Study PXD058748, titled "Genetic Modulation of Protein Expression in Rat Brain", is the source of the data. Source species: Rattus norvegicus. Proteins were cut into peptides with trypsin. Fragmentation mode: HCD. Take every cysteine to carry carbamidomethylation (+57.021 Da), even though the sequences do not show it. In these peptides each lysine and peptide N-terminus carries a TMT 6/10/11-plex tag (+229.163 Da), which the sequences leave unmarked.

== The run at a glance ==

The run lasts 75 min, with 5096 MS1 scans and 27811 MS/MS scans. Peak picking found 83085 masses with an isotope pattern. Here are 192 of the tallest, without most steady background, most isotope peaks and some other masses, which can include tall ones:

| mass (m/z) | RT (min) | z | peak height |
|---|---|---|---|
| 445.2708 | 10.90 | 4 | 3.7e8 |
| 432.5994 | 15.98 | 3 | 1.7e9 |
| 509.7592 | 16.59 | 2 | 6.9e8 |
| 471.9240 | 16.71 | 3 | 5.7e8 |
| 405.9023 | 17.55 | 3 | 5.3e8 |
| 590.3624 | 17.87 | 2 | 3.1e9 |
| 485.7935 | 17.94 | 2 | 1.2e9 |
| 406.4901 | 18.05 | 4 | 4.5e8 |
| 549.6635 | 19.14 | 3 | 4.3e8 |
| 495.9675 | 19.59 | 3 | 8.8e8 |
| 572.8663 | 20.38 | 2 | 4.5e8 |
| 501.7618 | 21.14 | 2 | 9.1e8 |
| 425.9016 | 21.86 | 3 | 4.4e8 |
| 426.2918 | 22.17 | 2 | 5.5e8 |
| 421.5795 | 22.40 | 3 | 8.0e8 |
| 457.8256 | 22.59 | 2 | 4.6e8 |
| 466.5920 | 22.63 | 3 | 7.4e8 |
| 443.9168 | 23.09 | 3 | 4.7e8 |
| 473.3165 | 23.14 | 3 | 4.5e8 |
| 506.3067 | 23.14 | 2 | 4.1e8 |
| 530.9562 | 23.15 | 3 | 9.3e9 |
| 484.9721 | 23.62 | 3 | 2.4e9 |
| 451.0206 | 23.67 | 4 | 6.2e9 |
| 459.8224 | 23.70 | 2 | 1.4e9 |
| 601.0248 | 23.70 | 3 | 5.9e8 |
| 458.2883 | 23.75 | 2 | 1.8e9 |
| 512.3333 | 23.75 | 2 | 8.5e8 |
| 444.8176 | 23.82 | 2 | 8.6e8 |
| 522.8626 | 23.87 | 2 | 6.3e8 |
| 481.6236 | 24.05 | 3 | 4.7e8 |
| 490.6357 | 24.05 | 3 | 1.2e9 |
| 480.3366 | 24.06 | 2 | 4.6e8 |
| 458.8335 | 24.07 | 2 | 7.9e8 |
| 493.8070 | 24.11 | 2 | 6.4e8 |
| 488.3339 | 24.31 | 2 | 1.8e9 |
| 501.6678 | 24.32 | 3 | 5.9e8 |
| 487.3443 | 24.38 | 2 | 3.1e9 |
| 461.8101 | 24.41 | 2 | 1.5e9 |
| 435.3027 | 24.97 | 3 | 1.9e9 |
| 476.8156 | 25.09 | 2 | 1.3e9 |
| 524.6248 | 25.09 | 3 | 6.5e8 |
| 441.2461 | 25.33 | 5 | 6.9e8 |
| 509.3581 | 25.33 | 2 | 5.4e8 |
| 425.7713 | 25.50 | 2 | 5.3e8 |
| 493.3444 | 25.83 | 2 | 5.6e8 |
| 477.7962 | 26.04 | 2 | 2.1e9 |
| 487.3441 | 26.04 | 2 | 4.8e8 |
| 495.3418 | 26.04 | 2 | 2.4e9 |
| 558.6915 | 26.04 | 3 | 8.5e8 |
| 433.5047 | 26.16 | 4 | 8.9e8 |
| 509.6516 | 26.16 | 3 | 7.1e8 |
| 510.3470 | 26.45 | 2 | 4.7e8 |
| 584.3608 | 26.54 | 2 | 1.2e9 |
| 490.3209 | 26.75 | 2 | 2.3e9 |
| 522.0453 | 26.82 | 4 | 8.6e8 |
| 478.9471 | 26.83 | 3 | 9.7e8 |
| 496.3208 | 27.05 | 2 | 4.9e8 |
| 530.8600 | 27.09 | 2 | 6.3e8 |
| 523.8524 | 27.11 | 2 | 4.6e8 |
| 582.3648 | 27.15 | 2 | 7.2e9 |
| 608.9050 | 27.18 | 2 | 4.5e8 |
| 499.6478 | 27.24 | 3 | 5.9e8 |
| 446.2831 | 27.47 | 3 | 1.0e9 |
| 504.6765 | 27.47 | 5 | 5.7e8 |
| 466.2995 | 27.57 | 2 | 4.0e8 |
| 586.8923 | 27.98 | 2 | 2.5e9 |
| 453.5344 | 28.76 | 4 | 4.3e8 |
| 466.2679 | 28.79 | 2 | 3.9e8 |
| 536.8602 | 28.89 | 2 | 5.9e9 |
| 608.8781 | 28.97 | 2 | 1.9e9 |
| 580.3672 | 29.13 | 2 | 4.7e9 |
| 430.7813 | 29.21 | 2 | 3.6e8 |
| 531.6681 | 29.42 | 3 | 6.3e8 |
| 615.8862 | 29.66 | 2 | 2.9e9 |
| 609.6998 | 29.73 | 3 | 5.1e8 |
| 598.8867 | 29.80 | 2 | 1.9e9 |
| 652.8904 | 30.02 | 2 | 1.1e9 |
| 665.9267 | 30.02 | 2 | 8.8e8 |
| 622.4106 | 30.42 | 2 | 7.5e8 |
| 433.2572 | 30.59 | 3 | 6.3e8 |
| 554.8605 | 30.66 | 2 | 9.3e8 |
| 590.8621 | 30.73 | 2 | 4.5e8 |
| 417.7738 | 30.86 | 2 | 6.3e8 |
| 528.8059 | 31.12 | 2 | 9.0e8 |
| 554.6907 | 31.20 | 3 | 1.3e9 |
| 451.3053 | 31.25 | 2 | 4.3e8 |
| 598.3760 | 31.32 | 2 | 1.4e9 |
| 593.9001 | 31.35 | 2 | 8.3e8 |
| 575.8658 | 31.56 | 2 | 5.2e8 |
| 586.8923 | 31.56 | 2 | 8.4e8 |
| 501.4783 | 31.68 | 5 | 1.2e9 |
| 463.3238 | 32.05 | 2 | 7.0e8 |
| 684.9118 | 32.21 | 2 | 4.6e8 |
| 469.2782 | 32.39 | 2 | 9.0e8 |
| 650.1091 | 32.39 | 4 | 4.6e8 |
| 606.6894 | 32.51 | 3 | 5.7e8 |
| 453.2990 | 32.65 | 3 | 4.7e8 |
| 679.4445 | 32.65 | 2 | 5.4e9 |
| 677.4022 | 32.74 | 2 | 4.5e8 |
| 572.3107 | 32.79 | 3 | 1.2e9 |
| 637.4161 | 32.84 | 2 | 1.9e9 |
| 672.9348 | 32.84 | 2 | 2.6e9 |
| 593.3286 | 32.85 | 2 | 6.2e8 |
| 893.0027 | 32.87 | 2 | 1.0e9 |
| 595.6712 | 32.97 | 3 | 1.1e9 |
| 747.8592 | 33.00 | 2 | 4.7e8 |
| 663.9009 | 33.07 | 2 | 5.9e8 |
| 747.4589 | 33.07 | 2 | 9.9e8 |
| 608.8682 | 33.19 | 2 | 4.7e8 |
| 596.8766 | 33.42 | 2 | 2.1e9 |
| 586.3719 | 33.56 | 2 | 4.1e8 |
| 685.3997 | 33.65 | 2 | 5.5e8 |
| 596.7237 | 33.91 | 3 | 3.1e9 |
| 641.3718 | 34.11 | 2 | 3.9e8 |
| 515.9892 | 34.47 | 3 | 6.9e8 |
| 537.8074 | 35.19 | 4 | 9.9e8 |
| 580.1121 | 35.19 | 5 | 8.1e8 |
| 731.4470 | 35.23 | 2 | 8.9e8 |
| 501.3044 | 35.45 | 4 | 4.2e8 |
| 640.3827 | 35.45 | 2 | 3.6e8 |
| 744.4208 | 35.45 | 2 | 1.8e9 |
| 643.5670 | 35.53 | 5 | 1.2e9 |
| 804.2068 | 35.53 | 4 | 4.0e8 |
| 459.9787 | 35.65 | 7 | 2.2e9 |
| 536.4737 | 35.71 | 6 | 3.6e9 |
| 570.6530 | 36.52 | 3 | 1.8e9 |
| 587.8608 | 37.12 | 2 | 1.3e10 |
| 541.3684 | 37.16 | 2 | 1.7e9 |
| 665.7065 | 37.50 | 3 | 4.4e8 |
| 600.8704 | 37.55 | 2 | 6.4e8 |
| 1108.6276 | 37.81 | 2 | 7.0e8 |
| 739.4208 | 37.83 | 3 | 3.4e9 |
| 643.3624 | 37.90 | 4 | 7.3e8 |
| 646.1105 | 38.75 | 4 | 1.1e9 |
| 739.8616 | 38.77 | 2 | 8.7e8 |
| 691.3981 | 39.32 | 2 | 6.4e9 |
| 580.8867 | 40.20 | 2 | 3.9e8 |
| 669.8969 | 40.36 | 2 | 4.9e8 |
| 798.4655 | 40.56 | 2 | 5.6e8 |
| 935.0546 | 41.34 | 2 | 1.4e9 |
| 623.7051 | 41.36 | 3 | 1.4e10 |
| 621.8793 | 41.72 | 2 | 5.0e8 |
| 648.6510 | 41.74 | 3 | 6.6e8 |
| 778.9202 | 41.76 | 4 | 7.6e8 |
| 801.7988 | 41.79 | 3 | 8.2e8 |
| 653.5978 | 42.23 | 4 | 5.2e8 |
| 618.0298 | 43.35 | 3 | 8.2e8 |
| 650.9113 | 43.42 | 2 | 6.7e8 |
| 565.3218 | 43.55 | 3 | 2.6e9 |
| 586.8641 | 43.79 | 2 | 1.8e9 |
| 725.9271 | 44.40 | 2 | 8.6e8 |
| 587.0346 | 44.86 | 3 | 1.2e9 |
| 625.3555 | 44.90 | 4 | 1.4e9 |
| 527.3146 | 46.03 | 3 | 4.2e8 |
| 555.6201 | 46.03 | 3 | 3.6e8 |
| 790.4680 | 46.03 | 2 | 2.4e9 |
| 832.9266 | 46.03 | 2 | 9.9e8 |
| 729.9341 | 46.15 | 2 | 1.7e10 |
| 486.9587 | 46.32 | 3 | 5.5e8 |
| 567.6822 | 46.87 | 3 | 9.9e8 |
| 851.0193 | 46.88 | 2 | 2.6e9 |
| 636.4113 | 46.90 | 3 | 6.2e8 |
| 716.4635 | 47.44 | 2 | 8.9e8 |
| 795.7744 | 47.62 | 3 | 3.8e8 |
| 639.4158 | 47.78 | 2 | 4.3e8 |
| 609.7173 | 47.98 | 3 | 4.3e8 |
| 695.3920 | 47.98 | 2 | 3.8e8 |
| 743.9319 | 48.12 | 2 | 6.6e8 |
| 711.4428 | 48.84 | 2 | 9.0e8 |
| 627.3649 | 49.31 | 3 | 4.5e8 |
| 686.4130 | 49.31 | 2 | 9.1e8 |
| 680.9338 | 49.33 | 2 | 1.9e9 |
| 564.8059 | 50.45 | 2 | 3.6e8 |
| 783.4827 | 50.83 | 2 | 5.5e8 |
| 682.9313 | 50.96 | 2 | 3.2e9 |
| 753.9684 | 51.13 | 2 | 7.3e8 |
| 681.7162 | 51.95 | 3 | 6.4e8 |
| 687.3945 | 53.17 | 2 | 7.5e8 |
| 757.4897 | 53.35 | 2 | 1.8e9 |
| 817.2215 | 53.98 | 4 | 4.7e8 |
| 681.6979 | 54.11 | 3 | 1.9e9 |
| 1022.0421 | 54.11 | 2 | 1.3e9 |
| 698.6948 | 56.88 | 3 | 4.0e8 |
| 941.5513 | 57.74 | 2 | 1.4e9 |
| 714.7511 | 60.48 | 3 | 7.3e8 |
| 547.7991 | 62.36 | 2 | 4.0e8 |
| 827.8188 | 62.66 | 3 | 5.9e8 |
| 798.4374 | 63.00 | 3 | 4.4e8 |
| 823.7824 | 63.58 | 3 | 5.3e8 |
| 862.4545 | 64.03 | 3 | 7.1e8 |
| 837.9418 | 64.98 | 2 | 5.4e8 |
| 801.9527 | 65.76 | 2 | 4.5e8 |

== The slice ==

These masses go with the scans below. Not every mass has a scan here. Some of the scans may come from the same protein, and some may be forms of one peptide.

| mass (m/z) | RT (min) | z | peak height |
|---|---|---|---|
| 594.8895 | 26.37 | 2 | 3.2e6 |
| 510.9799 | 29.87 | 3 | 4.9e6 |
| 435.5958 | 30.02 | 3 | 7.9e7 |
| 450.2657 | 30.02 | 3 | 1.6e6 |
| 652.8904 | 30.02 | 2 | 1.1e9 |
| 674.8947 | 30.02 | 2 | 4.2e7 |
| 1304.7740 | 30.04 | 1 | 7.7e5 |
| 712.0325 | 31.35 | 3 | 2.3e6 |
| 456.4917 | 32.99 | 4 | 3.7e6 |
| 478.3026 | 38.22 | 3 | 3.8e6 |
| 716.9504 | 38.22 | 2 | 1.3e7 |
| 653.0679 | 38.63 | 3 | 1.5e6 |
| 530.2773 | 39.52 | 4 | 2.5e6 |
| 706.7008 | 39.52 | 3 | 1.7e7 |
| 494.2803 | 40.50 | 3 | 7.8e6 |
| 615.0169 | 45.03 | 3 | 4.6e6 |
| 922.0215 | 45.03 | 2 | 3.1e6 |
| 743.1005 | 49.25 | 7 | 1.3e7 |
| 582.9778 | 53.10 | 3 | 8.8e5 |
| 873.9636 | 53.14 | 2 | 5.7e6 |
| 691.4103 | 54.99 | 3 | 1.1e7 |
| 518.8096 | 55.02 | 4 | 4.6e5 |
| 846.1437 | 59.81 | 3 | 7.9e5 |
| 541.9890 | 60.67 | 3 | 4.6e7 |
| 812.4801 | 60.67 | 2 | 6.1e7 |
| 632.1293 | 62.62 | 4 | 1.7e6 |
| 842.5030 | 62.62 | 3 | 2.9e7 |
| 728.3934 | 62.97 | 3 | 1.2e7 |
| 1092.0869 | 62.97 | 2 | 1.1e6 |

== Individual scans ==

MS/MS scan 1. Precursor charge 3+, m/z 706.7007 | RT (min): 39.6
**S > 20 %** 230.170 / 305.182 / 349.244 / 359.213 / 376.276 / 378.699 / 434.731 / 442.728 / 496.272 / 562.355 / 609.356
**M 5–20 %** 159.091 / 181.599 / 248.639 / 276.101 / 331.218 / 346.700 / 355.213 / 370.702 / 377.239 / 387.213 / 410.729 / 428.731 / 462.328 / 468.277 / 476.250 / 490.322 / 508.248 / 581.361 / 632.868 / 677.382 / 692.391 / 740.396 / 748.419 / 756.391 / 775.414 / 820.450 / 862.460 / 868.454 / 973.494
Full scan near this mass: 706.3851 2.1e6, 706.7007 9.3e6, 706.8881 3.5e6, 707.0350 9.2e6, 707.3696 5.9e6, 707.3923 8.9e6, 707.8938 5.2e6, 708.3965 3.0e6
Fragment assignments:
y1	376.28
y2	562.36
y3	677.38
y4	748.42
y5	862.46
b1	359.21
b2	496.27
b2^2+	248.64
b3	609.36
b3^2+	305.18
b4	740.40
b4^2+	370.70
b5	868.45
b5^2+	434.73
b6^2+	508.25
y6-NH3	973.49
a1	331.22
a2	468.28
a3	581.36
int. QM(+15.99)	276.10
immonium W	159.09
tag ion	230.17
Suggested sequence: EHIMQM(+15.99)LQNADWK
Assignment confidence: very high
Source protein: Importin 5 (Ipo5, A0ABK0LAL4)

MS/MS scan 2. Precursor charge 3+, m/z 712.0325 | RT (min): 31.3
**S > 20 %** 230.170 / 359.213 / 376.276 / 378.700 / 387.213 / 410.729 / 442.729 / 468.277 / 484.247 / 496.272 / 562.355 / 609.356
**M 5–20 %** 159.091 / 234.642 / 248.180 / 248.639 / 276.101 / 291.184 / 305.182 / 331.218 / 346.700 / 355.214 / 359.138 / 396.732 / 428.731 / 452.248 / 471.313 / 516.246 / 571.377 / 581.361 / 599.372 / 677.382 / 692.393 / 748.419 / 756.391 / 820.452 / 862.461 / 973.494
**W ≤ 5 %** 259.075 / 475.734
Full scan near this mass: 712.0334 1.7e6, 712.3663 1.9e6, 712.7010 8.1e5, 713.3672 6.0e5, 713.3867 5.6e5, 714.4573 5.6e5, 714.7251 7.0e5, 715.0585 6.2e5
Compared with scan 1, this peptide measures about 16.00 Da heavier. Recurring here: scan 1's b2^2+, b3, b3^2+, y1, y2, y3, y4 and y5. Shifted by that mass, divided by the ion's charge: scan 1's b4 to 756.39, b4^2+ to 378.70, b5^2+ to 442.73, b6^2+ to 516.25.
Fragment assignments:
y1	376.28
y2	562.36
y3	677.38
y4	748.42
y5	862.46
b1	359.21
b2	496.27
b2^2+	248.64
b3	609.36
b3^2+	305.18
b4	756.39
b4^2+	378.70
b5^2+	442.73
b6^2+	516.25
y6-NH3	973.49
b4-CH4SO	692.39
b5-CH4SO	820.45
a1	331.22
a2	468.28
a3	581.36
int. M(+15.99)Q	276.10
immonium W	159.09
tag ion	230.17
Suggested sequence: EHIM(+15.99)QM(+15.99)LQNADWK
Assignment confidence: very high
Source protein: Importin 5 (Ipo5, A0ABK0LAL4)

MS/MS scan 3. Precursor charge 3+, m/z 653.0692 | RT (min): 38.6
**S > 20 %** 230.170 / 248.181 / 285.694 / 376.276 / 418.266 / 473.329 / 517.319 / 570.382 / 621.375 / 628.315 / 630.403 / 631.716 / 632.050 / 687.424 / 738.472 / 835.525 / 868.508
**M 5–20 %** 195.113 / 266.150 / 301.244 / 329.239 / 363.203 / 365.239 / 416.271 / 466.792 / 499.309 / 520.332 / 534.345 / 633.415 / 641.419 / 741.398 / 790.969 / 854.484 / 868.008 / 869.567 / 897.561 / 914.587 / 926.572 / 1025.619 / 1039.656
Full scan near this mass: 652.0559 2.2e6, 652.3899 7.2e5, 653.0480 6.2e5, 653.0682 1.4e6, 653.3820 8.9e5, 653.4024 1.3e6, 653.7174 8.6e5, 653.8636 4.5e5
Fragment assignments:
y1	376.28
y2	473.33
y3	570.38
y3^2+	285.69
y4	641.42
y5	738.47
y6	835.53
y6^2+	418.27
y7^2+	466.79
b1	329.24
b2	416.27
b3	517.32
b4	630.40
b5	687.42
b7	897.56
b8	1025.62
b3-H2O	499.31
a1	301.24
a7	869.57
int. PP	195.11
int. PPA	266.15
int. PPPA	363.20
tag ion	230.17
Suggested sequence: VSTLGPLQPPPAPPK
Assignment confidence: very high
Source protein: PTPRF interacting protein alpha 4 (Ppfia4, A0A8I5ZQL8)

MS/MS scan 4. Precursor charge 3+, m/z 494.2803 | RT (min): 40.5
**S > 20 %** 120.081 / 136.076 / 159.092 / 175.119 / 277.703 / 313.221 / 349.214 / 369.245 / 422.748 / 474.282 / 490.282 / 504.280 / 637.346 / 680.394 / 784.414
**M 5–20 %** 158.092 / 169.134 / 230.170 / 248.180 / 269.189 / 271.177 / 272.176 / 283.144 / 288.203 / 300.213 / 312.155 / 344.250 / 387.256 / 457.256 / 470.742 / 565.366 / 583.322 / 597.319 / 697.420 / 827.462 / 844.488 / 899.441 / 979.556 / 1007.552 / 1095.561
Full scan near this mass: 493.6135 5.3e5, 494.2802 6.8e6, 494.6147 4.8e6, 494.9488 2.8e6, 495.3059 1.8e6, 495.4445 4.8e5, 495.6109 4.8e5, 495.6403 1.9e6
Fragment assignments:
y1	175.12
y2	288.20
y3	474.28
y4	637.35
y5	784.41
y6	899.44
y8	1095.56
b4	697.42
b4^2+	349.21
b5	844.49
b5^2+	422.75
b6	1007.55
b6^2+	504.28
b7^2+	597.32
y1-NH3	158.09
y2-NH3	271.18
y3-NH3	457.26
b3-NH3	565.37
b4-NH3	680.39
b5-NH3	827.46
a6	979.56
int. PVD	312.16
immonium F	120.08
immonium Y	136.08
immonium W	159.09
tag ion	230.17
Suggested sequence: RPVDFYWLR
Assignment confidence: very high
Source protein: Mitochondrial ribosomal protein S30 (Mrps30, A0A8I6AUY4)

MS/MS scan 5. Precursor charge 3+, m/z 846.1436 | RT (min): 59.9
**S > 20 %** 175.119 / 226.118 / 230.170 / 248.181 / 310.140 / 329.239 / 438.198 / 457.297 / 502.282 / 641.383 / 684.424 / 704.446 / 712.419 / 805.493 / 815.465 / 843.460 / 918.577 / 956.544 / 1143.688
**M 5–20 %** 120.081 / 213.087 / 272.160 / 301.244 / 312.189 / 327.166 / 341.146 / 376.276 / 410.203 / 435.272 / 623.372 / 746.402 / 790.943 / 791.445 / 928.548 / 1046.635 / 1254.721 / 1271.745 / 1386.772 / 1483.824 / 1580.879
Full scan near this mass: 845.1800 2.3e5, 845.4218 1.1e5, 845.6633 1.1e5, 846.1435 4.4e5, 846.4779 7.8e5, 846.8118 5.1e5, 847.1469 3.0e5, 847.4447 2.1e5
Fragment assignments:
y1	175.12
y3	435.27
y6	704.45
y7	805.49
y8	918.58
y9	1046.64
y10	1143.69
y11	1271.75
y12	1386.77
y13	1483.82
y14	1580.88
y14^2+	790.94
b1	329.24
b2	457.30
b4	641.38
b5	712.42
b6	843.46
b7	956.54
y11-NH3	1254.72
b4-H2O	623.37
a1	301.24
a5	684.42
a6	815.47
a7	928.55
int. PD	213.09
int. QP	226.12
int. ITG	272.16
int. PPD	310.14
int. PDQ	341.15
int. PPDQ	438.20
immonium F	120.08
tag ion	230.17
y14^2+ iso1	791.45
Suggested sequence: VQPSAMLPPDQPQITGLVLFR
Assignment confidence: very high
Source protein: Extracellular superoxide dismutase [Cu-Zn] (Sod3, Q08420)

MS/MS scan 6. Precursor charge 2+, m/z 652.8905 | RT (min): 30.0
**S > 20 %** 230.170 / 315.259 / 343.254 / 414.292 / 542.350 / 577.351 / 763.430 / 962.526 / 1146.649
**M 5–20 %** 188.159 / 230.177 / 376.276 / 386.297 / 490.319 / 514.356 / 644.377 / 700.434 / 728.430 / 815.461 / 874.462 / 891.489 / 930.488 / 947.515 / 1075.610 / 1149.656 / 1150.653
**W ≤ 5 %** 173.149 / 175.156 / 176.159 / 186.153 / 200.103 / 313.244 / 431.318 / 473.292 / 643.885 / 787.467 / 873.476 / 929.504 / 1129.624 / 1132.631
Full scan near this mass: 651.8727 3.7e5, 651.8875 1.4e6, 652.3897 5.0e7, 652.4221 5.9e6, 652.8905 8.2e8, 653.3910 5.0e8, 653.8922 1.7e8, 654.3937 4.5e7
Fragment assignments:
y1	376.28
y2	490.32
y3	577.35
y4	763.43
y5	891.49
y6	962.53
b1	343.25
b2	414.29
b3	542.35
b4	728.43
b5	815.46
b6	929.50
y2-NH3	473.29
y5-H2O	873.48
y5-NH3	874.46
a1	315.26
a2	386.30
a3	514.36
a4	700.43
a5	787.47
prec-H2O^2+	643.89
prec-NH3^2+	644.38
int. AQ	200.10
tag ion	230.17
Suggested sequence: LAQWSNK
Assignment confidence: very high
Source protein: Glutathione S-transferase Mu 1 (Gstm1, P04905)

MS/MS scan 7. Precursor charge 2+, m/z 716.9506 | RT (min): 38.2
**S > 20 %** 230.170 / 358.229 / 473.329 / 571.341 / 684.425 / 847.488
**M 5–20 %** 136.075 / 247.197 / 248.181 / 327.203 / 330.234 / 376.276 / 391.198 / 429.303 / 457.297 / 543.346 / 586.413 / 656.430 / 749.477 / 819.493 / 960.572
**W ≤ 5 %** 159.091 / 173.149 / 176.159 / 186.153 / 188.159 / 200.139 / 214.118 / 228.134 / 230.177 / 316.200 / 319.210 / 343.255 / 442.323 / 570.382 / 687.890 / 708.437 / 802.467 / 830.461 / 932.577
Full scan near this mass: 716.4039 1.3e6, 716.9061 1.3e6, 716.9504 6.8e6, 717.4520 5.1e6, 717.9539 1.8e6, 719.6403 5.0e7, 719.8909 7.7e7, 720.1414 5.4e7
Fragment assignments:
y1	376.28
y2	473.33
y3	586.41
y4	749.48
b1	358.23
b2	457.30
b3	571.34
b4	684.43
b5	847.49
b6	960.57
b5-NH3	830.46
a1	330.23
a2	429.30
a3	543.35
a4	656.43
a5	819.49
a6	932.58
prec-NH3^2+	708.44
int. NL-CO	200.14
int. VN	214.12
int. NL	228.13
int. VNL	327.20
int. NLY	391.20
immonium Y	136.08
tag ion	230.17
Suggested sequence: QVNLYIPK
Assignment confidence: very high
Source protein: Corticosteroid-binding globulin (Serpina6, P31211)

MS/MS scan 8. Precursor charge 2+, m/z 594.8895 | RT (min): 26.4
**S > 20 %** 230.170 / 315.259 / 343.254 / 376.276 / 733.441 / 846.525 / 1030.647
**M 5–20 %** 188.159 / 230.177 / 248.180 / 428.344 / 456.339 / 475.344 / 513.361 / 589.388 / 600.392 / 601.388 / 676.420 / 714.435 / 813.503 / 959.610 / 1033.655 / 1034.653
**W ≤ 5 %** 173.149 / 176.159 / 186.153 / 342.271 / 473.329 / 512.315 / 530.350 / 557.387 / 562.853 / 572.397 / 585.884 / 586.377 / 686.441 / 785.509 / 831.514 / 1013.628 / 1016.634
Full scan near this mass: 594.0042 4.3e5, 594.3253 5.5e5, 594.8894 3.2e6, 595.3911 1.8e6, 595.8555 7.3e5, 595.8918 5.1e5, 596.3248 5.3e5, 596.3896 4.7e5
Fragment assignments:
y1	376.28
y2	475.34
y3	589.39
y4	676.42
y5	733.44
y6	846.53
b1	343.25
b2	456.34
b3	513.36
b4	600.39
b5	714.44
b6	813.50
a1	315.26
a2	428.34
a4	572.40
a5	686.44
a6	785.51
prec-H2O^2+	585.88
prec-NH3^2+	586.38
tag ion	230.17
Suggested sequence: IIGSNVK
Assignment confidence: very high
Source protein: Glycerol-3-phosphate dehydrogenase [NAD(+)] (Gpd1l, D3ZAP9)

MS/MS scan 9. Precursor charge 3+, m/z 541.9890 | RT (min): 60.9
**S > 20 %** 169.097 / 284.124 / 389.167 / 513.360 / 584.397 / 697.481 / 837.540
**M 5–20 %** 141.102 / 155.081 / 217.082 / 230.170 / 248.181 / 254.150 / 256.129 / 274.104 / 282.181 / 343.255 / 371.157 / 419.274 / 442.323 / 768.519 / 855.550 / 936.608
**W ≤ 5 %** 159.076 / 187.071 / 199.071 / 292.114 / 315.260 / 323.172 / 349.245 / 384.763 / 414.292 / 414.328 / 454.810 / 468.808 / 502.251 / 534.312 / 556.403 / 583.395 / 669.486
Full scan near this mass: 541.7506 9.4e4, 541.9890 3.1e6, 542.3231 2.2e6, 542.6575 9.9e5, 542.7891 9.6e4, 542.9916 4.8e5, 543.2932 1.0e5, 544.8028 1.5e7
Fragment assignments:
y3	292.11
y4	389.17
y5	502.25
b1	343.26
b2	442.32
b3	513.36
b4	584.40
b5	697.48
b6	768.52
b7	855.55
y2-H2O	217.08
y3-H2O	274.10
y4-H2O	371.16
b7-H2O	837.54
b8-H2O	936.61
a1	315.26
a2	414.33
a4	556.40
a5	669.49
int. PA-CO	141.10
int. PG	155.08
int. AS	159.08
int. PA	169.10
int. GE	187.07
int. PAL	282.18
int. PGE	284.12
tag ion	230.17
Suggested sequence: LVAALASVPALPGES
Assignment confidence: very high
Source protein: Aminoacylase-1A (Acy1a, Q6AYS7) (or a close relative)

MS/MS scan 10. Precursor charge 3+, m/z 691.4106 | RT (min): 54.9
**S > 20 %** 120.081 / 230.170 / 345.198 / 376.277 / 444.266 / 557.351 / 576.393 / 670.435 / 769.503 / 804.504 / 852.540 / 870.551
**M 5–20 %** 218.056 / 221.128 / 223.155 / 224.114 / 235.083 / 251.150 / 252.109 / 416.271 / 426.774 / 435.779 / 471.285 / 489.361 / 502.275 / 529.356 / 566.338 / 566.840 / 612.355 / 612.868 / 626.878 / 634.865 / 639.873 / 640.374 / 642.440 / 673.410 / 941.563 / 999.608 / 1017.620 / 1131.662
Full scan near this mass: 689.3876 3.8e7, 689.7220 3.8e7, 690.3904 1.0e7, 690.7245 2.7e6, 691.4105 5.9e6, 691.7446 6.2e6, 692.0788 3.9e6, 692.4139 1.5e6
Fragment assignments:
y1	376.28
y2	489.36
y3	576.39
y5	804.50
y6	941.56
y6^2+	471.29
b1	345.20
b2	444.27
b3	557.35
b4	670.44
b5	769.50
b6	870.55
b7	1017.62
b8	1131.66
b9^2+	634.87
y4-H2O	673.41
b6-H2O	852.54
b7-H2O	999.61
a2	416.27
a3	529.36
a4	642.44
int. HL-CO	223.16
int. NH-CO	224.11
int. HL	251.15
int. NH	252.11
immonium F	120.08
tag ion	230.17
Suggested sequence: DVLLVTFNHLDSIK
Assignment confidence: very high
Source protein: Protein OSCP1 (Oscp1, Q4QQS3)

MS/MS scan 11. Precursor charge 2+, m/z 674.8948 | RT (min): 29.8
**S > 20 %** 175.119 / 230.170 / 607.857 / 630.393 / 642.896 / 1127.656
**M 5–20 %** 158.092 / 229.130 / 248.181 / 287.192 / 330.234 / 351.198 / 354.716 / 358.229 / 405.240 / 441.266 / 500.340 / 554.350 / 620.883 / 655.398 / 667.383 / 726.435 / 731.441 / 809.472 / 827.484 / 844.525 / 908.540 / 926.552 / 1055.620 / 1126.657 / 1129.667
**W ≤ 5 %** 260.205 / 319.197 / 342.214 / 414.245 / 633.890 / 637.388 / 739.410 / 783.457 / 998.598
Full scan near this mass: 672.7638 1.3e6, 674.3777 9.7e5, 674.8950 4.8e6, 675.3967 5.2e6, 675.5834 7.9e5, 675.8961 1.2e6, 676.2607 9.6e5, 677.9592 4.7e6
Fragment assignments:
y1	175.12
y6	630.39
y7	731.44
y8	844.53
b1	287.19
b2	358.23
y1-NH3	158.09
y2-NH3	229.13
y3-NH3	342.21
y10-CH4SO	998.60
b3-CH4SO	441.27
b4-CH4SO	554.35
b5-CH4SO	655.40
b6-CH4SO	726.44
b7-CH4SO	827.48
b8-CH4SO	926.55
a2	330.23
prec-CH4SO^2+	642.90
tag ion	230.17
Suggested sequence: GAM(+15.99)LTATVLAR
Assignment confidence: very high
Source protein: Intercellular adhesion molecule 5 (Icam5, D4A435)

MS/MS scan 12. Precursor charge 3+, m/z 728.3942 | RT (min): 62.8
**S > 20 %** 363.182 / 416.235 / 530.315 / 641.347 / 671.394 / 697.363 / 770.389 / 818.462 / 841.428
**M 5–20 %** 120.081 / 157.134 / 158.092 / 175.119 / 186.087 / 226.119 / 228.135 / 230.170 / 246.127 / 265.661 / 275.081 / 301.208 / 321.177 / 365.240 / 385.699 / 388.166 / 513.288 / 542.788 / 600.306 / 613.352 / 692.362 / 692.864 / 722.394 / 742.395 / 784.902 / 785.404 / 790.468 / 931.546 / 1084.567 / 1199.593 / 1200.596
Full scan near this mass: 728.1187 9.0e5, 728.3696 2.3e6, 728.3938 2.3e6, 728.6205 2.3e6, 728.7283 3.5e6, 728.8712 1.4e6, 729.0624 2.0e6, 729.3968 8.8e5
Fragment assignments:
y1	175.12
y5	600.31
y6	697.36
y15^2+	785.40
b1	301.21
b5	671.39
b6	818.46
b7	931.55
y1-NH3	158.09
a6	790.47
prec-H2O^3+	722.39
immonium F	120.08
tag ion	230.17
Suggested sequence: AALEGFLAALQGDPPQAER
Assignment confidence: high
Source protein: Amyloid beta precursor like protein 1 (Aplp1, A6J9X4)

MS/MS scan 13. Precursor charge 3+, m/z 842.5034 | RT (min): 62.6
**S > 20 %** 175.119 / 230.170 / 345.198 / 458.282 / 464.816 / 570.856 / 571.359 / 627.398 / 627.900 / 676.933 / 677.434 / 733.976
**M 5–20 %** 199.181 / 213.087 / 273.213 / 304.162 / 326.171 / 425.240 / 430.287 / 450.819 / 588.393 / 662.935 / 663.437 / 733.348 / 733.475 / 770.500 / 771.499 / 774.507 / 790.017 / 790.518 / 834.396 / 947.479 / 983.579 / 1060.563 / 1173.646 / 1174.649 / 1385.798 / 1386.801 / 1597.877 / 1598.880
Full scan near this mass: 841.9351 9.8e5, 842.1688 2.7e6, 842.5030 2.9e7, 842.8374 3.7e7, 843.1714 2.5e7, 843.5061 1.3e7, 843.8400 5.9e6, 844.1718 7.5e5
Fragment assignments:
y1	175.12
y2	304.16
y6	733.35
y7	834.40
y8	947.48
y9	1060.56
y10	1173.65
y12	1385.80
y14	1597.88
b1	345.20
b2	458.28
b4^2+	464.82
b6^2+	570.86
b7^2+	627.40
b8^2+	676.93
b9^2+	733.48
b10^2+	790.02
a2	430.29
int. PD	213.09
int. PDL	326.17
int. PDLV	425.24
tag ion	230.17
b6^2+ iso1	571.36
b7^2+ iso1	627.90
b8^2+ iso1	677.43
b9^2+ iso1	733.98
b10^2+ iso1	790.52
y10 iso1	1174.65
y12 iso1	1386.80
Suggested sequence: DLLKPDLVLLLTVNSEER
Assignment confidence: very high
Source protein: UMP-CMP kinase 2, mitochondrial (Cmpk2, D3ZC63)

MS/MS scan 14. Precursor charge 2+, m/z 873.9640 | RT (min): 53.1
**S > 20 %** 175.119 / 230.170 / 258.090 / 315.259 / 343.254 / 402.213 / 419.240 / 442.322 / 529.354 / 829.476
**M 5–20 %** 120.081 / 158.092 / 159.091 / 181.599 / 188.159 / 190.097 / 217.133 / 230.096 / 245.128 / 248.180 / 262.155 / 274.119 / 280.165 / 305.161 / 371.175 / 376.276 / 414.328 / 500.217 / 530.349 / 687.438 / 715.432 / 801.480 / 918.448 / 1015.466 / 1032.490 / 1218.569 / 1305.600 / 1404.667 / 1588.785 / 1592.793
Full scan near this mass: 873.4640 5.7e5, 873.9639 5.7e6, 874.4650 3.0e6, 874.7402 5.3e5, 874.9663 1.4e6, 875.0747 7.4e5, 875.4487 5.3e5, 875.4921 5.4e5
Fragment assignments:
y1	175.12
y3	419.24
y7	918.45
y8	1032.49
y9	1218.57
y10	1305.60
y11	1404.67
b1	343.25
b2	442.32
b3	529.35
b4	715.43
b5	829.48
y1-NH3	158.09
y2-NH3	305.16
y3-NH3	402.21
y8-NH3	1015.47
a1	315.26
a2	414.33
a4	687.44
a5	801.48
int. PF-CO	217.13
int. PC-CO	230.10
int. PF	245.13
int. PC	258.09
int. SW	274.12
int. PCL	371.18
int. PCLE	500.22
immonium F	120.08
immonium W	159.09
tag ion	230.17
Suggested sequence: LVSWNPCLEPFR
Assignment confidence: very high
Source protein: Biotinidase (Btd, Q5FVF9)

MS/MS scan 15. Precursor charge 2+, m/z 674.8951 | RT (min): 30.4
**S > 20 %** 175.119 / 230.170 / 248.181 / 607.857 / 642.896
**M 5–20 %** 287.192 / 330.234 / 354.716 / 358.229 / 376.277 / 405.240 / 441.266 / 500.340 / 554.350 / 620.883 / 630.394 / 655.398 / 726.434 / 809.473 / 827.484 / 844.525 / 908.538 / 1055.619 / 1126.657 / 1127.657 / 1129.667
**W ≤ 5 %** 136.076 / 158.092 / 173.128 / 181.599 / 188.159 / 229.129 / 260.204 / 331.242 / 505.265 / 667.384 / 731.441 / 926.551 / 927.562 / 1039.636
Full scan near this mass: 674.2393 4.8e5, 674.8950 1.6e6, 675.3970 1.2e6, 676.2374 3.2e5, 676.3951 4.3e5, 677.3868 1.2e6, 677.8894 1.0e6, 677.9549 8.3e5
The same precursor as scan 11. The peaks in common include that scan's b1, b2, y1, y6, y7 and y8.
Fragment assignments:
y1	175.12
y6	630.39
y7	731.44
y8	844.53
b1	287.19
b2	358.23
b3	505.27
y1-NH3	158.09
y2-NH3	229.13
y9-CH4SO	927.56
b3-CH4SO	441.27
b4-CH4SO	554.35
b5-CH4SO	655.40
b6-CH4SO	726.43
b7-CH4SO	827.48
b8-CH4SO	926.55
b9-CH4SO	1039.64
a2	330.23
prec-CH4SO^2+	642.90
tag ion	230.17
Suggested sequence: GAM(+15.99)LTATVLAR
Assignment confidence: very high
Source protein: Intercellular adhesion molecule 5 (Icam5, D4A435)

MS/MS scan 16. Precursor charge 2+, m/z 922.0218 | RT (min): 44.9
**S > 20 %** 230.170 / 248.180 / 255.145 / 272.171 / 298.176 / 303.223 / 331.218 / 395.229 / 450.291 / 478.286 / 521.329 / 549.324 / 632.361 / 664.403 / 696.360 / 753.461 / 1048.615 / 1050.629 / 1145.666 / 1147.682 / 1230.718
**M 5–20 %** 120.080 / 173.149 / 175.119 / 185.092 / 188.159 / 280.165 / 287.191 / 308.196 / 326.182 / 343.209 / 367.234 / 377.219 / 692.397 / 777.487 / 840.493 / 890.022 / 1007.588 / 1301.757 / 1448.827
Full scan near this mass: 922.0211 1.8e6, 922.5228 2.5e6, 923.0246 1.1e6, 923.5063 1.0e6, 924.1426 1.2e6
Fragment assignments:
y1	175.12
y2	272.17
y3	343.21
y7	753.46
y8	840.49
y10	1050.63
y11	1147.68
b1	331.22
b2	478.29
b3	549.32
b4	696.36
y2-NH3	255.15
y3-NH3	326.18
y12-CH4SO	1230.72
y13-CH4SO	1301.76
y14-CH4SO	1448.83
b4-CH4SO	632.36
a1	303.22
a2	450.29
a3	521.33
prec-CH4SO^2+	890.02
int. SP	185.09
int. PLS-H2O	280.17
int. PLS	298.18
int. PPL	308.20
int. PPLS	395.23
immonium F	120.08
tag ion	230.17
Suggested sequence: TFAM(+15.99)PPLSPSLIAPR
Assignment confidence: very high
Source protein: Intercellular adhesion molecule 5 (Icam5, D4A435)

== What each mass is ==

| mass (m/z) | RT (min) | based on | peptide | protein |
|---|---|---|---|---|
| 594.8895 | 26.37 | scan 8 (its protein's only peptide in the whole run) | IIGSNVK | Gpd1l (rests on one peptide) |
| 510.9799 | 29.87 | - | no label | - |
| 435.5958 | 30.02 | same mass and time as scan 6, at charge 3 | LAQWSNK | Gstm1 |
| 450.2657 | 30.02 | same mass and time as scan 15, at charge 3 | GAM(+15.99)LTATVLAR | Icam5 |
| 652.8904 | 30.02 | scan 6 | LAQWSNK | Gstm1 |
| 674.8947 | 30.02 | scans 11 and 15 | GAM(+15.99)LTATVLAR | Icam5 |
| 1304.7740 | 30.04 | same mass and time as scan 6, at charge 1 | LAQWSNK | Gstm1 |
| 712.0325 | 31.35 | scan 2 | EHIM(+15.99)QM(+15.99)LQNADWK | Ipo5 |
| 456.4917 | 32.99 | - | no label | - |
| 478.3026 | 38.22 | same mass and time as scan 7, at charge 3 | QVNLYIPK | Serpina6 |
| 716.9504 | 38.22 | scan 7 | QVNLYIPK | Serpina6 |
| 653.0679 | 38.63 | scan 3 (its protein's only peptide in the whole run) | VSTLGPLQPPPAPPK | Ppfia4 (rests on one peptide) |
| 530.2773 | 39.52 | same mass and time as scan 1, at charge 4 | EHIMQM(+15.99)LQNADWK | Ipo5 |
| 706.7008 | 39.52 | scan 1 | EHIMQM(+15.99)LQNADWK | Ipo5 |
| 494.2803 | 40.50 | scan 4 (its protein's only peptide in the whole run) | RPVDFYWLR | Mrps30 (rests on one peptide) |
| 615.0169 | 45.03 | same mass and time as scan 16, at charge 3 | TFAM(+15.99)PPLSPSLIAPR | Icam5 |
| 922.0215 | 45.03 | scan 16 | TFAM(+15.99)PPLSPSLIAPR | Icam5 |
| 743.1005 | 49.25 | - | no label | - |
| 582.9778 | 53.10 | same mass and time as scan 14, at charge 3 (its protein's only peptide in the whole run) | LVSWNPCLEPFR | Btd (rests on one peptide) |
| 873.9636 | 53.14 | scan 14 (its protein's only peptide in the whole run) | LVSWNPCLEPFR | Btd (rests on one peptide) |
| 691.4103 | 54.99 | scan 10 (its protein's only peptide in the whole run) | DVLLVTFNHLDSIK | Oscp1 (rests on one peptide) |
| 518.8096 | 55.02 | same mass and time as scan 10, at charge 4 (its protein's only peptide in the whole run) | DVLLVTFNHLDSIK | Oscp1 (rests on one peptide) |
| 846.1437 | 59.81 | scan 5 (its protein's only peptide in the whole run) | VQPSAMLPPDQPQITGLVLFR | Sod3 (rests on one peptide) |
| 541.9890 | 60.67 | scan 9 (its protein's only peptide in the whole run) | LVAALASVPALPGES | Acy1a (or a close relative) (rests on one peptide) |
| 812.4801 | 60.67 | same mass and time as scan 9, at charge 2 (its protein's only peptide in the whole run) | LVAALASVPALPGES | Acy1a (or a close relative) (rests on one peptide) |
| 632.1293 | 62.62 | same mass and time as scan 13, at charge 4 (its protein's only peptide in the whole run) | DLLKPDLVLLLTVNSEER | Cmpk2 (rests on one peptide) |
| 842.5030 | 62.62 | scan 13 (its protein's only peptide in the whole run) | DLLKPDLVLLLTVNSEER | Cmpk2 (rests on one peptide) |
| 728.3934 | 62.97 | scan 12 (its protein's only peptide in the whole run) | AALEGFLAALQGDPPQAER | Aplp1 (rests on one peptide) |
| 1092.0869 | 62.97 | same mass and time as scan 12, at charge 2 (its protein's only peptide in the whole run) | AALEGFLAALQGDPPQAER | Aplp1 (rests on one peptide) |

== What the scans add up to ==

- Scans 11, 15 and 16: 2 peptides of Intercellular adhesion molecule 5 (Icam5, D4A435). These scans cover residues 178-188 and 223-237 of its 917 residues.